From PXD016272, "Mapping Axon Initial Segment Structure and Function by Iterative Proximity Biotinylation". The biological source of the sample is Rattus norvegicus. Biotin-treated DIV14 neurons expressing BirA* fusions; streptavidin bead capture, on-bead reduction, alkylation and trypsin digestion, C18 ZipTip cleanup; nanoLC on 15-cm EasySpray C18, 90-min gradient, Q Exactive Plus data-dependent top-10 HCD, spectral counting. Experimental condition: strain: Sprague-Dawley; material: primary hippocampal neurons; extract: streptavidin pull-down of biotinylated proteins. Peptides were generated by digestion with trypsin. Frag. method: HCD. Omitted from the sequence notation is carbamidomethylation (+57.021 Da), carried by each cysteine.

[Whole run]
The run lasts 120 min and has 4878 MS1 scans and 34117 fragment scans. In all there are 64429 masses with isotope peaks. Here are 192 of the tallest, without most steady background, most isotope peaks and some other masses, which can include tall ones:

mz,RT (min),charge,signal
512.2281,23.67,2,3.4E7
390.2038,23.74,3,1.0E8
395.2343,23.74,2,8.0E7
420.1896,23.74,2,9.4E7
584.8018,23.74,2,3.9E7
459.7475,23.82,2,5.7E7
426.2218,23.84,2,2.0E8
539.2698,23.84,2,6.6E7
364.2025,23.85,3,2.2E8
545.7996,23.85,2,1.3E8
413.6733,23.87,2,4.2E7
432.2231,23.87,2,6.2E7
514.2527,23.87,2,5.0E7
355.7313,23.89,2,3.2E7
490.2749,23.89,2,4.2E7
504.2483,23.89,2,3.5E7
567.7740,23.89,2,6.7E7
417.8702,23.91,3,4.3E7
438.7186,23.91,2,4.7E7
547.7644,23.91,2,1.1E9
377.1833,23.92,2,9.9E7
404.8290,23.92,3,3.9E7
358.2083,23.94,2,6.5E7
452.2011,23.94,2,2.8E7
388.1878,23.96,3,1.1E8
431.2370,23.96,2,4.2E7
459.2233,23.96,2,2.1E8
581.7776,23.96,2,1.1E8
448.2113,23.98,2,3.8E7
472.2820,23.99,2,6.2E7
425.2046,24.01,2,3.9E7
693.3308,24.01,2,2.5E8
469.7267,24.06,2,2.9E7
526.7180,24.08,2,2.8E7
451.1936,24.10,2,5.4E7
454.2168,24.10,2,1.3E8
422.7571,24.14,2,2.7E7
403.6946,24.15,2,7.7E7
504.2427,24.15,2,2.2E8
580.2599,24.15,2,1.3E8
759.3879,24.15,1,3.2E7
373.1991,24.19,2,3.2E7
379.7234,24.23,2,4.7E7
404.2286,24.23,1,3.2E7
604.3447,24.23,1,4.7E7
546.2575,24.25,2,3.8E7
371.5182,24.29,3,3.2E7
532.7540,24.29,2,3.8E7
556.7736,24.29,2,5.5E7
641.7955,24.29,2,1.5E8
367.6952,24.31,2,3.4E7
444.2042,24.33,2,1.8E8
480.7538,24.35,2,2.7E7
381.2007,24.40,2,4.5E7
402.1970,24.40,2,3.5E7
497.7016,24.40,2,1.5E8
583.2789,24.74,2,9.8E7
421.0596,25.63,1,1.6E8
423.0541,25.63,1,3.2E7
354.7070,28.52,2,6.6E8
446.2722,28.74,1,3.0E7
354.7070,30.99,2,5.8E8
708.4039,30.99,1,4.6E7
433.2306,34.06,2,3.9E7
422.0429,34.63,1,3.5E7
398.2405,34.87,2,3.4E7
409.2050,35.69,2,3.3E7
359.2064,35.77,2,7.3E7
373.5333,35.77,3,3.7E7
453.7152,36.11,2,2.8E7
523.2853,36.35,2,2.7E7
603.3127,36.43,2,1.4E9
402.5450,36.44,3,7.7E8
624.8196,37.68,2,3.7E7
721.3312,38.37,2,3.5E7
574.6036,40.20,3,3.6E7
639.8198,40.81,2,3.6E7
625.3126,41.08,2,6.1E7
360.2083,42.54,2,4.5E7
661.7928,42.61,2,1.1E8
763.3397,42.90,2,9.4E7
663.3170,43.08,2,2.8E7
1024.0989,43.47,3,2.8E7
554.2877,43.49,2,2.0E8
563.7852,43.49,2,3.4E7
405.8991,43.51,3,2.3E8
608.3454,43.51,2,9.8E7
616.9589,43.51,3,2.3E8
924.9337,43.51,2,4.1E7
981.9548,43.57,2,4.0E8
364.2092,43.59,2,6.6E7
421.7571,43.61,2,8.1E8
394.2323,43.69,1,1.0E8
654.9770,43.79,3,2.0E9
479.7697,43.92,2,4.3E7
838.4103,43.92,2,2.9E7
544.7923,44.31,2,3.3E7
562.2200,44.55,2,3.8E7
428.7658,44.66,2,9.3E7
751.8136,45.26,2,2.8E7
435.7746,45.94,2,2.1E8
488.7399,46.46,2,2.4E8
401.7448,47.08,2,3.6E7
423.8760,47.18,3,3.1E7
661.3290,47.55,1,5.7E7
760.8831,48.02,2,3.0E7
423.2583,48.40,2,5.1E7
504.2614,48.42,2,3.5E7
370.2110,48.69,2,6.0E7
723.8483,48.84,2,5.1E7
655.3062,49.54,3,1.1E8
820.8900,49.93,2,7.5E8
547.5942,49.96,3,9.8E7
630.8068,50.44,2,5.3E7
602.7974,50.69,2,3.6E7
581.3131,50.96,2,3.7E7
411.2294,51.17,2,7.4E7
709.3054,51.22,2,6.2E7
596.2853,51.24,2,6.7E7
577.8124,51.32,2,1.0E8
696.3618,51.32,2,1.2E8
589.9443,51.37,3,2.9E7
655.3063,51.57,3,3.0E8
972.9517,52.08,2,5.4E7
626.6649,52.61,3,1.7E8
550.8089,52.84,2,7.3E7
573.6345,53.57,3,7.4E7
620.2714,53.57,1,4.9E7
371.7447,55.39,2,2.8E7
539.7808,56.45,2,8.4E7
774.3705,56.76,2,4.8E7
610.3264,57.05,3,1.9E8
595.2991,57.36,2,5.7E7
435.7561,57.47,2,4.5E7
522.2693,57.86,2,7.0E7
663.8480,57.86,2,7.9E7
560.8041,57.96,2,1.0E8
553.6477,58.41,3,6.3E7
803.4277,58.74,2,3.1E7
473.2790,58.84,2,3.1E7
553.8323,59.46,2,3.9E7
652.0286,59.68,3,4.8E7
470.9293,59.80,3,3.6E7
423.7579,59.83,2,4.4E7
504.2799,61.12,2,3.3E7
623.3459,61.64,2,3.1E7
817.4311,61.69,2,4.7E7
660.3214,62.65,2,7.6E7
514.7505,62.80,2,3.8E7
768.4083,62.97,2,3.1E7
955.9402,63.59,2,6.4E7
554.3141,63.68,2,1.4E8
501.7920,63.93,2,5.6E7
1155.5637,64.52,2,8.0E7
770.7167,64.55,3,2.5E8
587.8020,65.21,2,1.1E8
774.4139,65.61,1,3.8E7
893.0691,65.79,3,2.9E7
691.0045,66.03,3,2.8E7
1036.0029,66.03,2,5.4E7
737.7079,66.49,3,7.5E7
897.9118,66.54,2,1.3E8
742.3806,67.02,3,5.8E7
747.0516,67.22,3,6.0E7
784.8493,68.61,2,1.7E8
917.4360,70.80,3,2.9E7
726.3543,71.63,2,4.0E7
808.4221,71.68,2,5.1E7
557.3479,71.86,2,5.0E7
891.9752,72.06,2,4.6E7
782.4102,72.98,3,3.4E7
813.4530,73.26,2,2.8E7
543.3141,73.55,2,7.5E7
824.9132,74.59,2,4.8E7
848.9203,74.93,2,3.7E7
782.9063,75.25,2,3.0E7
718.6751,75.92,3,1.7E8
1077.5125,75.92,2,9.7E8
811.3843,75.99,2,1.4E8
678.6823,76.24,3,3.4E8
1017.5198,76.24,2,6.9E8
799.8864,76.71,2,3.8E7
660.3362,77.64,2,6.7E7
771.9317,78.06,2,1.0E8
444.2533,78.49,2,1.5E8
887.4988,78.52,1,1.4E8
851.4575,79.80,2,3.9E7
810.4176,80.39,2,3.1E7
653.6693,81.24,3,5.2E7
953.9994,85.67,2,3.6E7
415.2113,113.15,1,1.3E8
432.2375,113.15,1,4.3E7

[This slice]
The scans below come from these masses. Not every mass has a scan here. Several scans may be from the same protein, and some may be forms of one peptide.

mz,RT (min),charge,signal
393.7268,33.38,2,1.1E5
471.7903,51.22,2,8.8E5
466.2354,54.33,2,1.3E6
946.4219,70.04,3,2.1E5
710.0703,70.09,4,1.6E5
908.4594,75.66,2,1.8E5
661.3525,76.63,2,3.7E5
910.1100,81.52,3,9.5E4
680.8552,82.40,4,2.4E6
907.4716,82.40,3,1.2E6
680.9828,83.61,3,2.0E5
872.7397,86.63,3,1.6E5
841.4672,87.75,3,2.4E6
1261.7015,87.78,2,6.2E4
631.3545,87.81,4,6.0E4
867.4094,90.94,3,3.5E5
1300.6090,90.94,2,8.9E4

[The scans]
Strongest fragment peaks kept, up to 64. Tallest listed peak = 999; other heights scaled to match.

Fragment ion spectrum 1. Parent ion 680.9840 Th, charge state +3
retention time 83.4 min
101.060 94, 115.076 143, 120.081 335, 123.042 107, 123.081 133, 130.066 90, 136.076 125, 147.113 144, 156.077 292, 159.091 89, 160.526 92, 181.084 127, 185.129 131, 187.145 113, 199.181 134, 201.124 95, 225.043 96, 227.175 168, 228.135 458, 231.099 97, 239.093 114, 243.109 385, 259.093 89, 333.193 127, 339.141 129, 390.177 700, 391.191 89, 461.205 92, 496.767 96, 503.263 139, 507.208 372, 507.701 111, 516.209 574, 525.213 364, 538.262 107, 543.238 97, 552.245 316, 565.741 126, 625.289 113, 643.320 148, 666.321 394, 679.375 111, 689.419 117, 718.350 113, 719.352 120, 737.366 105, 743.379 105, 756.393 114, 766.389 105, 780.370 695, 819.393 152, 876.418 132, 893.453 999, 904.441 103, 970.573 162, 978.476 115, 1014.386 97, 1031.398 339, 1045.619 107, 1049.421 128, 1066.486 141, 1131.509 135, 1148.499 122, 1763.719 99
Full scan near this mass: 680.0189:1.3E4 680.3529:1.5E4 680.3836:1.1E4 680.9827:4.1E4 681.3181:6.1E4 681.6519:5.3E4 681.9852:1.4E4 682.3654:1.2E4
Top hit: EENKSDMNTVLNYIFSH
Confidence in the match: 0.99
Source protein: Acetyl-CoA carboxylase 1 (Acaca, P11497)
Explained peaks: 120.081 = immonium F; 136.076 = immonium Y; 156.077 = y1+; 201.124 = internal TV; 228.135 = internal LN; 231.099 = a2+; 243.109 = y2+; 259.093 = b2+; 390.177 = y3+; 496.767 = y8++; 503.263 = y4+; 516.209 = b9-H2O++; 525.213 = b9++; 565.741 = b10-H2O++; 666.321 = y5+; 780.370 = y6+; 876.418 = y7-NH3+; 893.453 = y7+; 1049.421 = b9+; 1148.499 = b10+

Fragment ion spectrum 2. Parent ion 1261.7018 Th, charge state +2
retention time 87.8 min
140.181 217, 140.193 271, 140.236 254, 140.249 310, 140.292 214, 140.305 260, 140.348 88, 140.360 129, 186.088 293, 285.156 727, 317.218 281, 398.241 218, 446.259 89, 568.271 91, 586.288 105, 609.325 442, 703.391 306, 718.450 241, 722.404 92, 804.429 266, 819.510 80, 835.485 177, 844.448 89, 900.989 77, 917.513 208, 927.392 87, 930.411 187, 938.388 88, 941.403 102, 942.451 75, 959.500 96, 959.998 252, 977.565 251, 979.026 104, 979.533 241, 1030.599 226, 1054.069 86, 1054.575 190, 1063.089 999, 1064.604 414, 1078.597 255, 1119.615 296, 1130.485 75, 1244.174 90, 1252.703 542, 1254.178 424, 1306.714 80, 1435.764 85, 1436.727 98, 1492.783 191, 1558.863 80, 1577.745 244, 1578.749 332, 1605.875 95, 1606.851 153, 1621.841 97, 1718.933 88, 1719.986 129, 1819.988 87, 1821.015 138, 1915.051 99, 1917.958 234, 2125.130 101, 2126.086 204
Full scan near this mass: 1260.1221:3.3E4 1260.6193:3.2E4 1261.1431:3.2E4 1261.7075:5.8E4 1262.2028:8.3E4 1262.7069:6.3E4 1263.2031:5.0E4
Top hit: GQVLPAHTLLNTVDVELIYEGIK
Confidence in the match: 0.99
Source protein: Acetyl-CoA carboxylase 1 (Acaca, P11497)
Explained peaks: 186.088 = b2+; 285.156 = b3+; 317.218 = y3+; 398.241 = b4+; 446.259 = y4+; 609.325 = y5+; 703.391 = b7+; 722.404 = y6+; 804.429 = b8+; 835.485 = y7+; 844.448 = b16++; 900.989 = b17++; 917.513 = b9+; 979.026 = y17++; 979.533 = y17++ 13C; 1030.599 = b10+; 1054.069 = y19-H2O++; 1054.575 = y19-NH3++; 1063.089 = y19++; 1119.615 = y20++; 1252.703 = precursor-H2O++; 1492.783 = y13+; 1558.863 = b15+; 1605.875 = y14+; 1718.933 = y15+; 1819.988 = y16+; 2125.130 = y19+

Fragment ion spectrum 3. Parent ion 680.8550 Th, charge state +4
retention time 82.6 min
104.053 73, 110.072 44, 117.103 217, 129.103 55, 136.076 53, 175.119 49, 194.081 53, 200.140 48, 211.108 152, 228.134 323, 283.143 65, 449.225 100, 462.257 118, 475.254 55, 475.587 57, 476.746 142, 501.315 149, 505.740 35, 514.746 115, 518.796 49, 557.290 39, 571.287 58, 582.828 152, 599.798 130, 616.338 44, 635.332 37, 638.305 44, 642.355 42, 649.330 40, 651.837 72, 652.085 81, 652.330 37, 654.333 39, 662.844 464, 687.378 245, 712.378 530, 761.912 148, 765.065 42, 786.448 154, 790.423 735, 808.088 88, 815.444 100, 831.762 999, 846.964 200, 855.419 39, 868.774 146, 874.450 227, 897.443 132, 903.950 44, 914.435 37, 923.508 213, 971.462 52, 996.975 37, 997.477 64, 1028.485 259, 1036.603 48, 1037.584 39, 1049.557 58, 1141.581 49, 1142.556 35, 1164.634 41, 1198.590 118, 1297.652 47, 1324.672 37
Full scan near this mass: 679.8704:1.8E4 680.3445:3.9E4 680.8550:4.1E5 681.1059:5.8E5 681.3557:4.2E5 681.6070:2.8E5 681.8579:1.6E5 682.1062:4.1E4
Top hit: VQAERPDTMLGVVCGALHVADVNLR
Confidence in the match: 0.99
Source protein: Acetyl-CoA carboxylase 1 (Acaca, P11497)
Explained peaks: 104.053 = immonium M; 110.072 = immonium H; 175.119 = y1+; 200.140 = a2+; 211.108 = b2-NH3+; 228.134 = b2+; 449.225 = b8++; 462.257 = y8++; 475.254 = y13+++; 475.587 = y13+++ 13C; 501.315 = y4+; 505.740 = b9-H2O++; 514.746 = b9++; 518.796 = y9++; 571.287 = b10++; 582.828 = y11++; 599.798 = b11++; 616.338 = y5+; 649.330 = b12++; 654.333 = y12-NH3++; 662.844 = y12++; 687.378 = y6+; 712.378 = y13++; 761.912 = y14++; 765.065 = y21+++; 786.448 = y7+; 790.423 = y15++; 808.088 = y22+++; 831.762 = y23+++; 846.964 = y16++; 874.450 = y24+++; 897.443 = b8+; 923.508 = y8+; 1028.485 = b9+; 1198.590 = b11+; 1297.652 = b12+; 1324.672 = y12+

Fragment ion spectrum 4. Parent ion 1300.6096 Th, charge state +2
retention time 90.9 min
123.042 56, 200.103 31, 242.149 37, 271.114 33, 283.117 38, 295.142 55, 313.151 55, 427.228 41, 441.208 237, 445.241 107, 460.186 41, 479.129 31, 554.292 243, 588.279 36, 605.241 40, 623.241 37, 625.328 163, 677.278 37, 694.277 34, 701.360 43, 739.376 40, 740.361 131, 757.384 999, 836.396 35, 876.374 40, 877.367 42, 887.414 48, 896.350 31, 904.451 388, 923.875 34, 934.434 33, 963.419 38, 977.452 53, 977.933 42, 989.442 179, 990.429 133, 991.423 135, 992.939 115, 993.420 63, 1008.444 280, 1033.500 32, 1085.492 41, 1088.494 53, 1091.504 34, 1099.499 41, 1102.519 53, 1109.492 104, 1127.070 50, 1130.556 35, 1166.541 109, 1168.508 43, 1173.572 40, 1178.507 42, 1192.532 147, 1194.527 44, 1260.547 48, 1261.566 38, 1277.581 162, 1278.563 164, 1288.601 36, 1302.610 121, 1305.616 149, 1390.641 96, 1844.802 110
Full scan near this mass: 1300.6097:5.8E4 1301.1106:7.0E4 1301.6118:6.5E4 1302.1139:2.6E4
Top hit: EMAQYASNITSVLCQFPSQQIAN
Confidence in the match: 0.90
Source protein: Acetyl-CoA carboxylase 1 (Acaca, P11497)
Explained peaks: 200.103 = internal AQ; 242.149 = internal QI; 295.142 = internal PSQ-H2O; 313.151 = internal PSQ; 427.228 = y4-H2O+; 441.208 = internal PSQQ; 445.241 = y4+; 460.186 = b4+; 554.292 = internal PSQQI; 605.241 = b5-H2O+; 623.241 = b5+; 625.328 = internal PSQQIA; 694.277 = b6+; 739.376 = y7-H2O+; 740.361 = y7-NH3+; 757.384 = y7+; 887.414 = y8-NH3+; 904.451 = y8+; 990.429 = b9-H2O+; 991.423 = b9-NH3+; 1008.444 = b9+; 1109.492 = b10+; 1178.507 = b11-H2O+; 1192.532 = y10+; 1277.581 = b12-H2O+; 1278.563 = b12-NH3+; 1288.601 = y11-NH3+; 1305.616 = y11+

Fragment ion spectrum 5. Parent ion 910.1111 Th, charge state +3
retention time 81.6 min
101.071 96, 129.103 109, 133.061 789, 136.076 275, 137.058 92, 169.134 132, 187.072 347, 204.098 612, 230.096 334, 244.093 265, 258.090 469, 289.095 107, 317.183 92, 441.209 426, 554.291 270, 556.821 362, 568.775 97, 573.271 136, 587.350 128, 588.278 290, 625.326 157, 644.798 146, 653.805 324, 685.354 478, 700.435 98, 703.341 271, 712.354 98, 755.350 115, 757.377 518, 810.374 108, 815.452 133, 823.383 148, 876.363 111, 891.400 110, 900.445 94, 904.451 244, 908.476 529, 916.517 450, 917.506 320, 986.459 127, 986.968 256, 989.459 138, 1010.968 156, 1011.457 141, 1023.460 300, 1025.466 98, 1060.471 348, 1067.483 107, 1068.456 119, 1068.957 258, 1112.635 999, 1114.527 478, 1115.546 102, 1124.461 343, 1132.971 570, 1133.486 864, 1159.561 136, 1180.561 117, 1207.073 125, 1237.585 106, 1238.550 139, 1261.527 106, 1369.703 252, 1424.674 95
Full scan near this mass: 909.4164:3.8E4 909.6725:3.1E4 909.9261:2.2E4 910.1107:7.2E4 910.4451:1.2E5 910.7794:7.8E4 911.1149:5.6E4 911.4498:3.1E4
Against scan 4, the neutral mass is about 128.11 Da heavier. Shared peaks include that scan's y7+ and y8+. Shifted by that mass: scan 4's b10+ to 1237.585 (b11+ here).
Top hit: KEMAQYASNITSVLCQFPSQQIAN
Confidence in the match: 0.90
Source protein: Acetyl-CoA carboxylase 1 (Acaca, P11497)
Explained peaks: 101.071 = immonium Q; 133.061 = y1+; 136.076 = immonium Y; 187.072 = y2-NH3+; 204.098 = y2+; 317.183 = y3+; 441.209 = internal PSQQ; 554.291 = internal PSQQI; 568.775 = b10++; 588.278 = b5+; 653.805 = b12-H2O++; 703.341 = b13-H2O++; 712.354 = b13++; 757.377 = y7+; 891.400 = b8-H2O+; 904.451 = y8+; 986.459 = b17++; 986.968 = b17++ 13C; 1023.460 = b9+; 1237.585 = b11+

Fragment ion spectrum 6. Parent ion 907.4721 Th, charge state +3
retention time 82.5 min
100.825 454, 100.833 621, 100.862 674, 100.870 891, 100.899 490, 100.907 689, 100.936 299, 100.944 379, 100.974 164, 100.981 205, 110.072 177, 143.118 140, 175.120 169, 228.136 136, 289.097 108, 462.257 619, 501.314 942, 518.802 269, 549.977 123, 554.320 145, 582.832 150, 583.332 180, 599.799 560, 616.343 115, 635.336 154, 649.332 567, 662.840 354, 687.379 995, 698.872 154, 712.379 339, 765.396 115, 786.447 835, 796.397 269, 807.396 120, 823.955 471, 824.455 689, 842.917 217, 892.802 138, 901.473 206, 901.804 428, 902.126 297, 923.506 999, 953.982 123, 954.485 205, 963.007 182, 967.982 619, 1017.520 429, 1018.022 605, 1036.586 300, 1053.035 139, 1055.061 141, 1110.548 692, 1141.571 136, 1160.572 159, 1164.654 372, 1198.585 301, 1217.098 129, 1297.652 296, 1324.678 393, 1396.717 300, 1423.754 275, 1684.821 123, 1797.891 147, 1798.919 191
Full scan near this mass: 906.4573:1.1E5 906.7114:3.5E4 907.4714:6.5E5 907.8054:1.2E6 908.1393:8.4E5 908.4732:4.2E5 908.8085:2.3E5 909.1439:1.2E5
Same neutral mass as scan 3, in a different charge state and at about the same time. Shared peaks include scan 3's y7+, y8+, y8++, y9++, y11++, y12+, y12++ and y13++.
Top hit: VQAERPDTMLGVVCGALHVADVNLR
Confidence in the match: 0.99
Source protein: Acetyl-CoA carboxylase 1 (Acaca, P11497)
Explained peaks: 110.072 = immonium H; 175.120 = y1+; 228.136 = b2+; 289.097 = internal CGA; 462.257 = y8++; 501.314 = y4+; 518.802 = y9++; 554.320 = y10++; 582.832 = y11++; 583.332 = y11++ 13C; 599.799 = b11++; 616.343 = y5+; 649.332 = b12++; 662.840 = y12++; 687.379 = y6+; 698.872 = b13++; 712.379 = y13++; 786.447 = y7+; 796.397 = b7+; 807.396 = b15++; 842.917 = b16++; 901.473 = precursor-H2O+++; 901.804 = precursor-NH3+++; 923.506 = y8+; 954.485 = y18-NH3++; 963.007 = y18++; 967.982 = b18++; 1017.520 = b19++; 1018.022 = b19++ 13C; 1036.586 = y9+; 1053.035 = b20++; 1110.548 = b21++; 1141.571 = b10+; 1164.654 = y11+; 1198.585 = b11+; 1217.098 = b23++; 1297.652 = b12+; 1324.678 = y12+; 1396.717 = b13+; 1423.754 = y13+; 1684.821 = b16+; 1797.891 = b17+

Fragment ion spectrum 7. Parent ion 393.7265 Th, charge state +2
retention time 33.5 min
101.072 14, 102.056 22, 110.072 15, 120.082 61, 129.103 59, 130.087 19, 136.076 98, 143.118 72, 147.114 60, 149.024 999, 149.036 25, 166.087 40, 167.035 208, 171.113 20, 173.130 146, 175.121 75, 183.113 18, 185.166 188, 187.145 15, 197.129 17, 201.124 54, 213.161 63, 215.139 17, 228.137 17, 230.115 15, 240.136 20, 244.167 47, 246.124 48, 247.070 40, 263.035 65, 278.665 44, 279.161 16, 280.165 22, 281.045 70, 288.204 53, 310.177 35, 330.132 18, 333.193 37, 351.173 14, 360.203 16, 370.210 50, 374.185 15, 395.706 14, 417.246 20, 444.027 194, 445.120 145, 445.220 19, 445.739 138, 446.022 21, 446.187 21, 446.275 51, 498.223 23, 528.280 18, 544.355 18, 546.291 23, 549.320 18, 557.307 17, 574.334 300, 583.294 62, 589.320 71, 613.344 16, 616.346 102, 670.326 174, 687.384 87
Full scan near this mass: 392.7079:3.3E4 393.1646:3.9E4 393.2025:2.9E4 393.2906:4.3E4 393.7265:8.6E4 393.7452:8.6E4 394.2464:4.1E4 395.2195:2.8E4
Relative to scan 3, this peptide measures about 1933.95 Da lighter. The peaks in common include scan 3's y1+, y5+ and y6+.
Top hit: VADVNLR
Confidence in the match: 0.50
Source protein: Acetyl-CoA carboxylase 1 (Acaca, P11497), if the peptide is right
Explained peaks: 143.118 = a2+; 171.113 = b2+; 175.121 = y1+; 288.204 = y2+; 616.346 = y5+; 687.384 = y6+

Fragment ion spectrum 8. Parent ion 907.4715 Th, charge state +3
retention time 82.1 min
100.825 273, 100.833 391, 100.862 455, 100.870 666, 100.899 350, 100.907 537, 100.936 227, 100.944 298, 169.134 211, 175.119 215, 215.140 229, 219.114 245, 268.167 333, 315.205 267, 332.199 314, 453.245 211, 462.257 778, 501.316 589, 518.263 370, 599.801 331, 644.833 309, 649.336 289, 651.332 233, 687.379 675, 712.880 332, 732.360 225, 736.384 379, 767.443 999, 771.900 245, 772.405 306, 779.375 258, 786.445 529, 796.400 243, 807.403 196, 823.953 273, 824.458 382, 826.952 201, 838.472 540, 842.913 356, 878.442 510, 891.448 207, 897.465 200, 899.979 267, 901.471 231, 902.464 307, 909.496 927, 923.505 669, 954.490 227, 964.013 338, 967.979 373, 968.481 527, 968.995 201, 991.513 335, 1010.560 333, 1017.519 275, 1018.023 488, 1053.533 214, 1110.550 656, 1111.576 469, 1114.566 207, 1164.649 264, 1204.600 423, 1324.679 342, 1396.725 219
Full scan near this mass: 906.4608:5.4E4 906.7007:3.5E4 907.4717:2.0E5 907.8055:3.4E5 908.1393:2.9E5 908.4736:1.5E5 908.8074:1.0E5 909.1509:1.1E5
Same neutral mass as scan 3, at another charge and at about the same time. Recurring here: that scan's b12++, y1+, y4+, y6+, y7+, y8+, y8++ and y12+.
Top hit: VQAERPDTMLGVVCGALHVADVNLR
Confidence in the match: 0.98
Source protein: Acetyl-CoA carboxylase 1 (Acaca, P11497)
Explained peaks: 175.119 = y1+; 453.245 = y8-H2O++; 462.257 = y8++; 501.316 = y4+; 599.801 = b11++; 649.336 = b12++; 687.379 = y6+; 779.375 = b7-NH3+; 786.445 = y7+; 796.400 = b7+; 807.403 = b15++; 842.913 = b16++; 901.471 = precursor-H2O+++; 923.505 = y8+; 954.490 = y18-NH3++; 967.979 = b18++; 968.481 = b18++ 13C; 1017.519 = b19++; 1018.023 = b19++ 13C; 1110.550 = b21++; 1164.649 = y11+; 1324.679 = y12+; 1396.725 = b13+

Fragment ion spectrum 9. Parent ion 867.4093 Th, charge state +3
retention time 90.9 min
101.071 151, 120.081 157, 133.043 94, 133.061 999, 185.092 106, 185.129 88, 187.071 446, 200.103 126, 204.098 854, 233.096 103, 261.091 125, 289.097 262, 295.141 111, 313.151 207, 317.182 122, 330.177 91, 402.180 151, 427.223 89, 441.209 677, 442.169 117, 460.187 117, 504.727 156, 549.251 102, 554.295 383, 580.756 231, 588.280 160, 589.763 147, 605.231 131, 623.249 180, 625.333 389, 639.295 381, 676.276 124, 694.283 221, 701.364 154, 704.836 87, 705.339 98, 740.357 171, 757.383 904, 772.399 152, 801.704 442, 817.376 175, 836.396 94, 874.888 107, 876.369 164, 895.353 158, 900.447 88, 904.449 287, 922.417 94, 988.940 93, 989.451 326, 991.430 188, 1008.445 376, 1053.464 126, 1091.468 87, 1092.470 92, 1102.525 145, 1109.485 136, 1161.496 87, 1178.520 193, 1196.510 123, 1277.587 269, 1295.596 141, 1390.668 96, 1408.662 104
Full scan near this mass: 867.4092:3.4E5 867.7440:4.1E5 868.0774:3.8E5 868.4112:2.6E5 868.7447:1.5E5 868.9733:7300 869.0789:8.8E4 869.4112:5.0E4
The same neutral mass as scan 4, at another charge and at about the same time. Shared peaks include that scan's b4+, b5+, b6+, b9+, b10+, y7+ and y8+.
Top hit: EMAQYASNITSVLCQFPSQQIAN
Confidence in the match: 0.99
Source protein: Acetyl-CoA carboxylase 1 (Acaca, P11497)
Explained peaks: 101.071 = immonium Q; 120.081 = immonium F; 133.043 = immonium C(cam); 133.061 = y1+; 185.092 = internal PS; 185.129 = internal IA; 187.071 = y2-NH3+; 200.103 = internal AQ; 204.098 = y2+; 233.096 = a2+; 261.091 = b2+; 289.097 = internal CQ; 295.141 = internal PSQ-H2O; 313.151 = internal PSQ; 317.182 = y3+; 402.180 = internal LCQ; 441.209 = internal PSQQ; 442.169 = b4-H2O+; 460.187 = b4+; 549.251 = internal LCQF; 554.295 = internal PSQQI; 605.231 = b5-H2O+; 623.249 = b5+; 625.333 = internal PSQQIA; 676.276 = b6-H2O+; 694.283 = b6+; 740.357 = y7-NH3+; 757.383 = y7+; 895.353 = b8+; 904.449 = y8+; 991.430 = b9-NH3+; 1008.445 = b9+; 1091.468 = b10-H2O+; 1092.470 = b10-NH3+; 1109.485 = b10+; 1178.520 = b11-H2O+; 1196.510 = b11+; 1277.587 = b12-H2O+; 1295.596 = b12+; 1390.668 = b13-H2O+; 1408.662 = b13+

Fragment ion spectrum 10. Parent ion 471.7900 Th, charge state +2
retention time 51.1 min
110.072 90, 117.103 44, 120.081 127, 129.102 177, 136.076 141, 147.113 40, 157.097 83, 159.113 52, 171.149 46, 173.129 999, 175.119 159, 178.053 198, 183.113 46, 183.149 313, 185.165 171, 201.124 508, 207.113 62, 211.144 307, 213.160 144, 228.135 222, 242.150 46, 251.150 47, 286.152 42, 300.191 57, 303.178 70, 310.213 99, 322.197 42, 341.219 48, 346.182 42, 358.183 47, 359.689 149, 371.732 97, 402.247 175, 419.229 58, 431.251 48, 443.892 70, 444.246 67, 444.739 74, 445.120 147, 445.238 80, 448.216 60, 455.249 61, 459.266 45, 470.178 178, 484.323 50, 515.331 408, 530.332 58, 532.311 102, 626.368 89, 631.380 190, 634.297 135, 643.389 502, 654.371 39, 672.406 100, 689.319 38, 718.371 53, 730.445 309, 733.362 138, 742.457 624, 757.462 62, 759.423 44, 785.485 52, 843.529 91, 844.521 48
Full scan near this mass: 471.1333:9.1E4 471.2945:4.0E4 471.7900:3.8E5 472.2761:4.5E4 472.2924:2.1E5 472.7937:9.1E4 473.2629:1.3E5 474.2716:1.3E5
Top hit: SIVQLVQR
Confidence in the match: 0.99
Source protein: Acetyl-CoA carboxylase 1 (Acaca, P11497)
Explained peaks: 173.129 = a2+; 175.119 = y1+; 183.113 = b2-H2O+; 185.165 = internal IV-CO; 201.124 = b2+; 213.160 = internal IV; 228.135 = internal VQ; 242.150 = internal QL; 286.152 = y2-NH3+; 300.191 = b3+; 303.178 = y2+; 322.197 = y5++; 341.219 = internal IVQ; 371.732 = y6++; 402.247 = y3+; 515.331 = y4+; 626.368 = y5-NH3+; 643.389 = y5+; 742.457 = y6+

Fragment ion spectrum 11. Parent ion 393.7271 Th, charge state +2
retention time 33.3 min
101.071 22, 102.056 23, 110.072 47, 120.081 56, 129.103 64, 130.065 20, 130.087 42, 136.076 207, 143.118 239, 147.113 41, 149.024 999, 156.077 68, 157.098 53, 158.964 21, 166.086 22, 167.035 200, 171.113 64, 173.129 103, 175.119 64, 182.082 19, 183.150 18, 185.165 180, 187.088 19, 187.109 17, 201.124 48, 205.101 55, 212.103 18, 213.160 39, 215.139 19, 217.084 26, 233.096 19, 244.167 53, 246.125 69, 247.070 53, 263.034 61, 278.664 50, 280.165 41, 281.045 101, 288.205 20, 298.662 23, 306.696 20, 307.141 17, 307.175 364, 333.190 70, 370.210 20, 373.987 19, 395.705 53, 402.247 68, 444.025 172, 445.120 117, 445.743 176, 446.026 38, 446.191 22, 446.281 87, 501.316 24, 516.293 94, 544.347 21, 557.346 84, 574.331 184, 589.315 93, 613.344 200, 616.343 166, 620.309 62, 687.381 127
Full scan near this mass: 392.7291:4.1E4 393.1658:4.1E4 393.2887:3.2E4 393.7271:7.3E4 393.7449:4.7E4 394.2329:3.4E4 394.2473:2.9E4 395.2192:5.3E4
Against scan 3, this peptide measures about 1933.95 Da lighter. Shared peaks include that scan's y1+, y4+, y5+ and y6+.
Top hit: VADVNLR
Confidence in the match: 0.90
Source protein: Acetyl-CoA carboxylase 1 (Acaca, P11497)
Explained peaks: 143.118 = a2+; 171.113 = b2+; 175.119 = y1+; 288.205 = y2+; 402.247 = y3+; 501.316 = y4+; 616.343 = y5+; 687.381 = y6+

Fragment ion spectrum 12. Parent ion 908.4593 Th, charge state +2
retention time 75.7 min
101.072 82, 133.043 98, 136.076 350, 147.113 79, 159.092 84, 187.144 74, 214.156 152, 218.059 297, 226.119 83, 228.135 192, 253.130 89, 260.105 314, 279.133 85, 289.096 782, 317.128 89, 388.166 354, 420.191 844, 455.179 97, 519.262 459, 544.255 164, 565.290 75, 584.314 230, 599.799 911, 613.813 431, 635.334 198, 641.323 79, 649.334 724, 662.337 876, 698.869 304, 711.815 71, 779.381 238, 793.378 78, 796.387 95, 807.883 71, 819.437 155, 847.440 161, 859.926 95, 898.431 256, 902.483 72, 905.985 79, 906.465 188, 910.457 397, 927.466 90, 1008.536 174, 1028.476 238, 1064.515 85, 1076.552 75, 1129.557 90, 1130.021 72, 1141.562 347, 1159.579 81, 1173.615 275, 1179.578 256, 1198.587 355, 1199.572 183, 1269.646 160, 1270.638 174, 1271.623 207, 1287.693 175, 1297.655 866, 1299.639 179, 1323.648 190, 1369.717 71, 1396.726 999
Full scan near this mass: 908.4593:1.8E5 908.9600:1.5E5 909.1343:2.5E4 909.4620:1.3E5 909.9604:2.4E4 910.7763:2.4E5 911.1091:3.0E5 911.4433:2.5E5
Relative to scan 3, the neutral mass is about 904.49 Da lighter. Recurring here: scan 3's b2+, b9+, b11+, b11++, b12+ and b12++. Shifted by that mass: that scan's y12+ to 420.191 (y4+ here).
Top hit: VQAERPDTMLGVVCGAL
Confidence in the match: 0.99
Source protein: Acetyl-CoA carboxylase 1 (Acaca, P11497)
Explained peaks: 101.072 = immonium Q; 133.043 = immonium C(cam); 218.059 = internal CG; 228.135 = b2+; 260.105 = internal VC; 289.096 = internal CGA; 317.128 = internal VCG; 388.166 = internal VCGA; 420.191 = y4+; 519.262 = y5+; 584.314 = b5+; 599.799 = b11++; 649.334 = b12++; 698.869 = b13++; 779.381 = b7-NH3+; 796.387 = b7+; 1028.476 = b9+; 1141.562 = b10+; 1198.587 = b11+; 1297.655 = b12+; 1396.726 = b13+

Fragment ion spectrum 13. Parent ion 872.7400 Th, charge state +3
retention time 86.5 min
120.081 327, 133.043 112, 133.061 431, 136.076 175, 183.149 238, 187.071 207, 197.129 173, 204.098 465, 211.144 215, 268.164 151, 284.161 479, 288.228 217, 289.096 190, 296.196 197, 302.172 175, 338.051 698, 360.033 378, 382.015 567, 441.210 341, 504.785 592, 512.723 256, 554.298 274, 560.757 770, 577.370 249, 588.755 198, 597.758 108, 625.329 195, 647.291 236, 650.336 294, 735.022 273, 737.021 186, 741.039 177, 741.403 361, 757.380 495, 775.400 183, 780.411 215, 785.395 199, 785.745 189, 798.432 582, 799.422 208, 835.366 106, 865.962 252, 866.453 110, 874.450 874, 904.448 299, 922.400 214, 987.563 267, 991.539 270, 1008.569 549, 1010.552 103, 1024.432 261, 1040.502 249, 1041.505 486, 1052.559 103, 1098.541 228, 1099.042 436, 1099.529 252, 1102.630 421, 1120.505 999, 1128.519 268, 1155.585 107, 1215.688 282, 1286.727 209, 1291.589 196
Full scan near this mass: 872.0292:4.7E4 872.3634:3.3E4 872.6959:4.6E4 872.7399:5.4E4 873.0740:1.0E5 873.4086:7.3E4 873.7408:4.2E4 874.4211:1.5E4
Compared with scan 9, this peptide measures about 15.99 Da heavier. Recurring here: scan 9's y1+, y2+, y7+ and y8+. Shifted by that mass: that scan's b9+ to 1024.432.
Top hit: EM[Oxidation]AQYASNITSVLCQFPSQQIAN
Confidence in the match: 0.60
Source protein: Acetyl-CoA carboxylase 1 (Acaca, P11497), if the peptide is right
Explained peaks: 120.081 = immonium F; 133.043 = immonium C(cam); 133.061 = y1+; 136.076 = immonium Y; 187.071 = y2-NH3+; 204.098 = y2+; 757.380 = y7+; 904.448 = y8+; 1024.432 = b9+

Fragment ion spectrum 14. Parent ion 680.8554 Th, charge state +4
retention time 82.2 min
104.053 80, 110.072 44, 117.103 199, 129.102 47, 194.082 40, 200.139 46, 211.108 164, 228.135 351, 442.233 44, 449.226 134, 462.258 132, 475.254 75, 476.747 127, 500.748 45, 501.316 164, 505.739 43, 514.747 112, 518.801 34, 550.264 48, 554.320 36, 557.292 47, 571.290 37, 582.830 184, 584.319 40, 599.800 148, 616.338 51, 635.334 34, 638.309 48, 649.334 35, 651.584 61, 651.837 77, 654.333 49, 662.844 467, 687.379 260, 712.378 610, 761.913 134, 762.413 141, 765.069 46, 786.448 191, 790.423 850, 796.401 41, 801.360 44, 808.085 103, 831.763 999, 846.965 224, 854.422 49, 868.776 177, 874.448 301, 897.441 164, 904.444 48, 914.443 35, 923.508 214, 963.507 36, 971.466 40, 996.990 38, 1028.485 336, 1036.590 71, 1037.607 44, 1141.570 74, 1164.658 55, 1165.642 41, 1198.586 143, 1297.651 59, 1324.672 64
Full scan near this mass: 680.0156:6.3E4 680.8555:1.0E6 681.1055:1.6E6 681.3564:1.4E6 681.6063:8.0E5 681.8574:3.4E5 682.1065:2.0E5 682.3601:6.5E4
Same neutral mass as scan 8, at another charge and at about the same time. Recurring here: scan 8's b12++, y4+, y6+, y7+, y8+, y8++, y11+ and y12+.
Top hit: VQAERPDTMLGVVCGALHVADVNLR
Confidence in the match: 0.99
Source protein: Acetyl-CoA carboxylase 1 (Acaca, P11497)
Explained peaks: 104.053 = immonium M; 110.072 = immonium H; 200.139 = a2+; 211.108 = b2-NH3+; 228.135 = b2+; 442.233 = y12+++; 449.226 = b8++; 462.258 = y8++; 475.254 = y13+++; 501.316 = y4+; 505.739 = b9-H2O++; 514.747 = b9++; 518.801 = y9++; 554.320 = y10++; 571.290 = b10++; 582.830 = y11++; 584.319 = b5+; 599.800 = b11++; 616.338 = y5+; 649.334 = b12++; 654.333 = y12-NH3++; 662.844 = y12++; 687.379 = y6+; 712.378 = y13++; 761.913 = y14++; 762.413 = y14++ 13C; 765.069 = y21+++; 786.448 = y7+; 790.423 = y15++; 796.401 = b7+; 808.085 = y22+++; 831.763 = y23+++; 846.965 = y16++; 874.448 = y24+++; 897.441 = b8+; 923.508 = y8+; 1028.485 = b9+; 1036.590 = y9+; 1141.570 = b10+; 1164.658 = y11+; 1198.586 = b11+; 1297.651 = b12+; 1324.672 = y12+

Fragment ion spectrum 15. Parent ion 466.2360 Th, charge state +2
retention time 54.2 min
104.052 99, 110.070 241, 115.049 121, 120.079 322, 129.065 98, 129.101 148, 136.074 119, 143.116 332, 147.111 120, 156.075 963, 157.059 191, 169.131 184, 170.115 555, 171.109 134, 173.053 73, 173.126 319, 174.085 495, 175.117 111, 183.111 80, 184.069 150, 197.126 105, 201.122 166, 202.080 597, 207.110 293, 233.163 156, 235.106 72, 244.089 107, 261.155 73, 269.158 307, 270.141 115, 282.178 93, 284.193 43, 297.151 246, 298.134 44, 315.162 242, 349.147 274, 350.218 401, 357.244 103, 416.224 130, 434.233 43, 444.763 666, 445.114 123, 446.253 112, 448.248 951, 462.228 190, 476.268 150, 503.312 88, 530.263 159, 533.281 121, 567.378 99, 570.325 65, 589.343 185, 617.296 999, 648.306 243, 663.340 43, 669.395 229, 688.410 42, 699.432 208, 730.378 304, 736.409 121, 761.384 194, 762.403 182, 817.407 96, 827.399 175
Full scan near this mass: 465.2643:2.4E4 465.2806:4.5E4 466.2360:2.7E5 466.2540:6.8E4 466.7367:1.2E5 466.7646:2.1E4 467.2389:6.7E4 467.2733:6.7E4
Top hit: NSISNFLH
Confidence in the match: 0.99
Source protein: Acetyl-CoA carboxylase 1 (Acaca, P11497)
Explained peaks: 110.070 = immonium H; 120.079 = immonium F; 156.075 = y1+; 174.085 = a2+; 184.069 = b2-H2O+; 202.080 = b2+; 269.158 = y2+; 297.151 = b3-H2O+; 298.134 = b3-NH3+; 315.162 = b3+; 349.147 = internal SNF; 416.224 = y3+; 462.228 = internal ISNF; 530.263 = y4+; 617.296 = y5+; 730.378 = y6+; 817.407 = y7+

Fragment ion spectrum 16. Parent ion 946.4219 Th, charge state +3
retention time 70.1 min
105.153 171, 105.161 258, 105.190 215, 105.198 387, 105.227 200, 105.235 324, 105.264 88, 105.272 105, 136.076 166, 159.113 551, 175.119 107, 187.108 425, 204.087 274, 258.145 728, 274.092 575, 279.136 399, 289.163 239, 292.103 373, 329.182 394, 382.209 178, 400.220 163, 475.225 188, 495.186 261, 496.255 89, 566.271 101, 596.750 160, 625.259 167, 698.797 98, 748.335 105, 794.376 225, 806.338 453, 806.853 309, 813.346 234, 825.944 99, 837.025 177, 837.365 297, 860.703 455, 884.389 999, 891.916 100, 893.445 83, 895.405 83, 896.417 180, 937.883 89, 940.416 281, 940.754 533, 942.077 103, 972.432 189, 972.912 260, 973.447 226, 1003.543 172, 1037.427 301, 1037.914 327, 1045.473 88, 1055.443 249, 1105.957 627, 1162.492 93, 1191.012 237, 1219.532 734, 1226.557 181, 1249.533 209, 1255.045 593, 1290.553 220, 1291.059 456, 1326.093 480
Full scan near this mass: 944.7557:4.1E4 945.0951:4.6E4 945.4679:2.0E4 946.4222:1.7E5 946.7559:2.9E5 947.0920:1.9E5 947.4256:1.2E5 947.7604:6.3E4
Top hit: SVAAAGGLHEFADSQFGHCFSWGENR
Confidence in the match: 0.99
Source protein: Acetyl-CoA carboxylase 1 (Acaca, P11497)
Explained peaks: 159.113 = a2+; 175.119 = y1+; 187.108 = b2+; 258.145 = b3+; 289.163 = y2+; 329.182 = b4+; 382.209 = b5-H2O+; 400.220 = b5+; 475.225 = y4+; 496.255 = b7-H2O+; 596.750 = y9++; 625.259 = y10++; 698.797 = y11++; 748.335 = y6+; 806.338 = y13++; 860.703 = y23+++; 884.389 = y24+++; 891.916 = b18++; 893.445 = b10+; 895.405 = y7+; 940.416 = precursor-H2O+++; 940.754 = precursor-NH3+++; 972.912 = y16++; 1037.427 = y17++; 1045.473 = b20++; 1055.443 = y8+; 1105.957 = y18++; 1162.492 = y19++; 1191.012 = y20++; 1219.532 = y21++; 1226.557 = b13+; 1249.533 = y10+; 1255.045 = y22++; 1290.553 = y23++; 1291.059 = y23++ 13C; 1326.093 = y24++

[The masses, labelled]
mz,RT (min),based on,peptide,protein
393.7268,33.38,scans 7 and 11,VADVNLR,Acaca
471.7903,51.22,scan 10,SIVQLVQR,Acaca
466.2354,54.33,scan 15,NSISNFLH,Acaca
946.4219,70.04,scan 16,SVAAAGGLHEFADSQFGHCFSWGENR,Acaca
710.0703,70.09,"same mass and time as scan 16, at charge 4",SVAAAGGLHEFADSQFGHCFSWGENR,Acaca
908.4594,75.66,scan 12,VQAERPDTMLGVVCGAL,Acaca
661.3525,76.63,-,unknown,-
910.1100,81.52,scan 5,KEMAQYASNITSVLCQFPSQQIAN,Acaca
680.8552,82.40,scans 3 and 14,VQAERPDTMLGVVCGALHVADVNLR,Acaca
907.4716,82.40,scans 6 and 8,VQAERPDTMLGVVCGALHVADVNLR,Acaca
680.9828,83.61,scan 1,EENKSDMNTVLNYIFSH,Acaca
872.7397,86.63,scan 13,EM[Oxidation]AQYASNITSVLCQFPSQQIAN (uncertain),"Acaca, if the peptide is right"
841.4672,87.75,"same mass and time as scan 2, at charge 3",GQVLPAHTLLNTVDVELIYEGIK,Acaca
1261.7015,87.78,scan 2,GQVLPAHTLLNTVDVELIYEGIK,Acaca
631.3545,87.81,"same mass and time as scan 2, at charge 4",GQVLPAHTLLNTVDVELIYEGIK,Acaca
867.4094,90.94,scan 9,EMAQYASNITSVLCQFPSQQIAN,Acaca
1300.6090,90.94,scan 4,EMAQYASNITSVLCQFPSQQIAN,Acaca

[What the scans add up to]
- Scans 1, 2, 3, 4, 5, 6, 8, 9, 10, 11, 12, 14, 15 and 16: 10 peptides of Acetyl-CoA carboxylase 1 (Acaca, P11497). These scans cover residues 541-566, 620-652, 657-679, 919-942, 966-973 and 1014-1030 of its 2345 residues. Scans 7 and 13 may belong here too.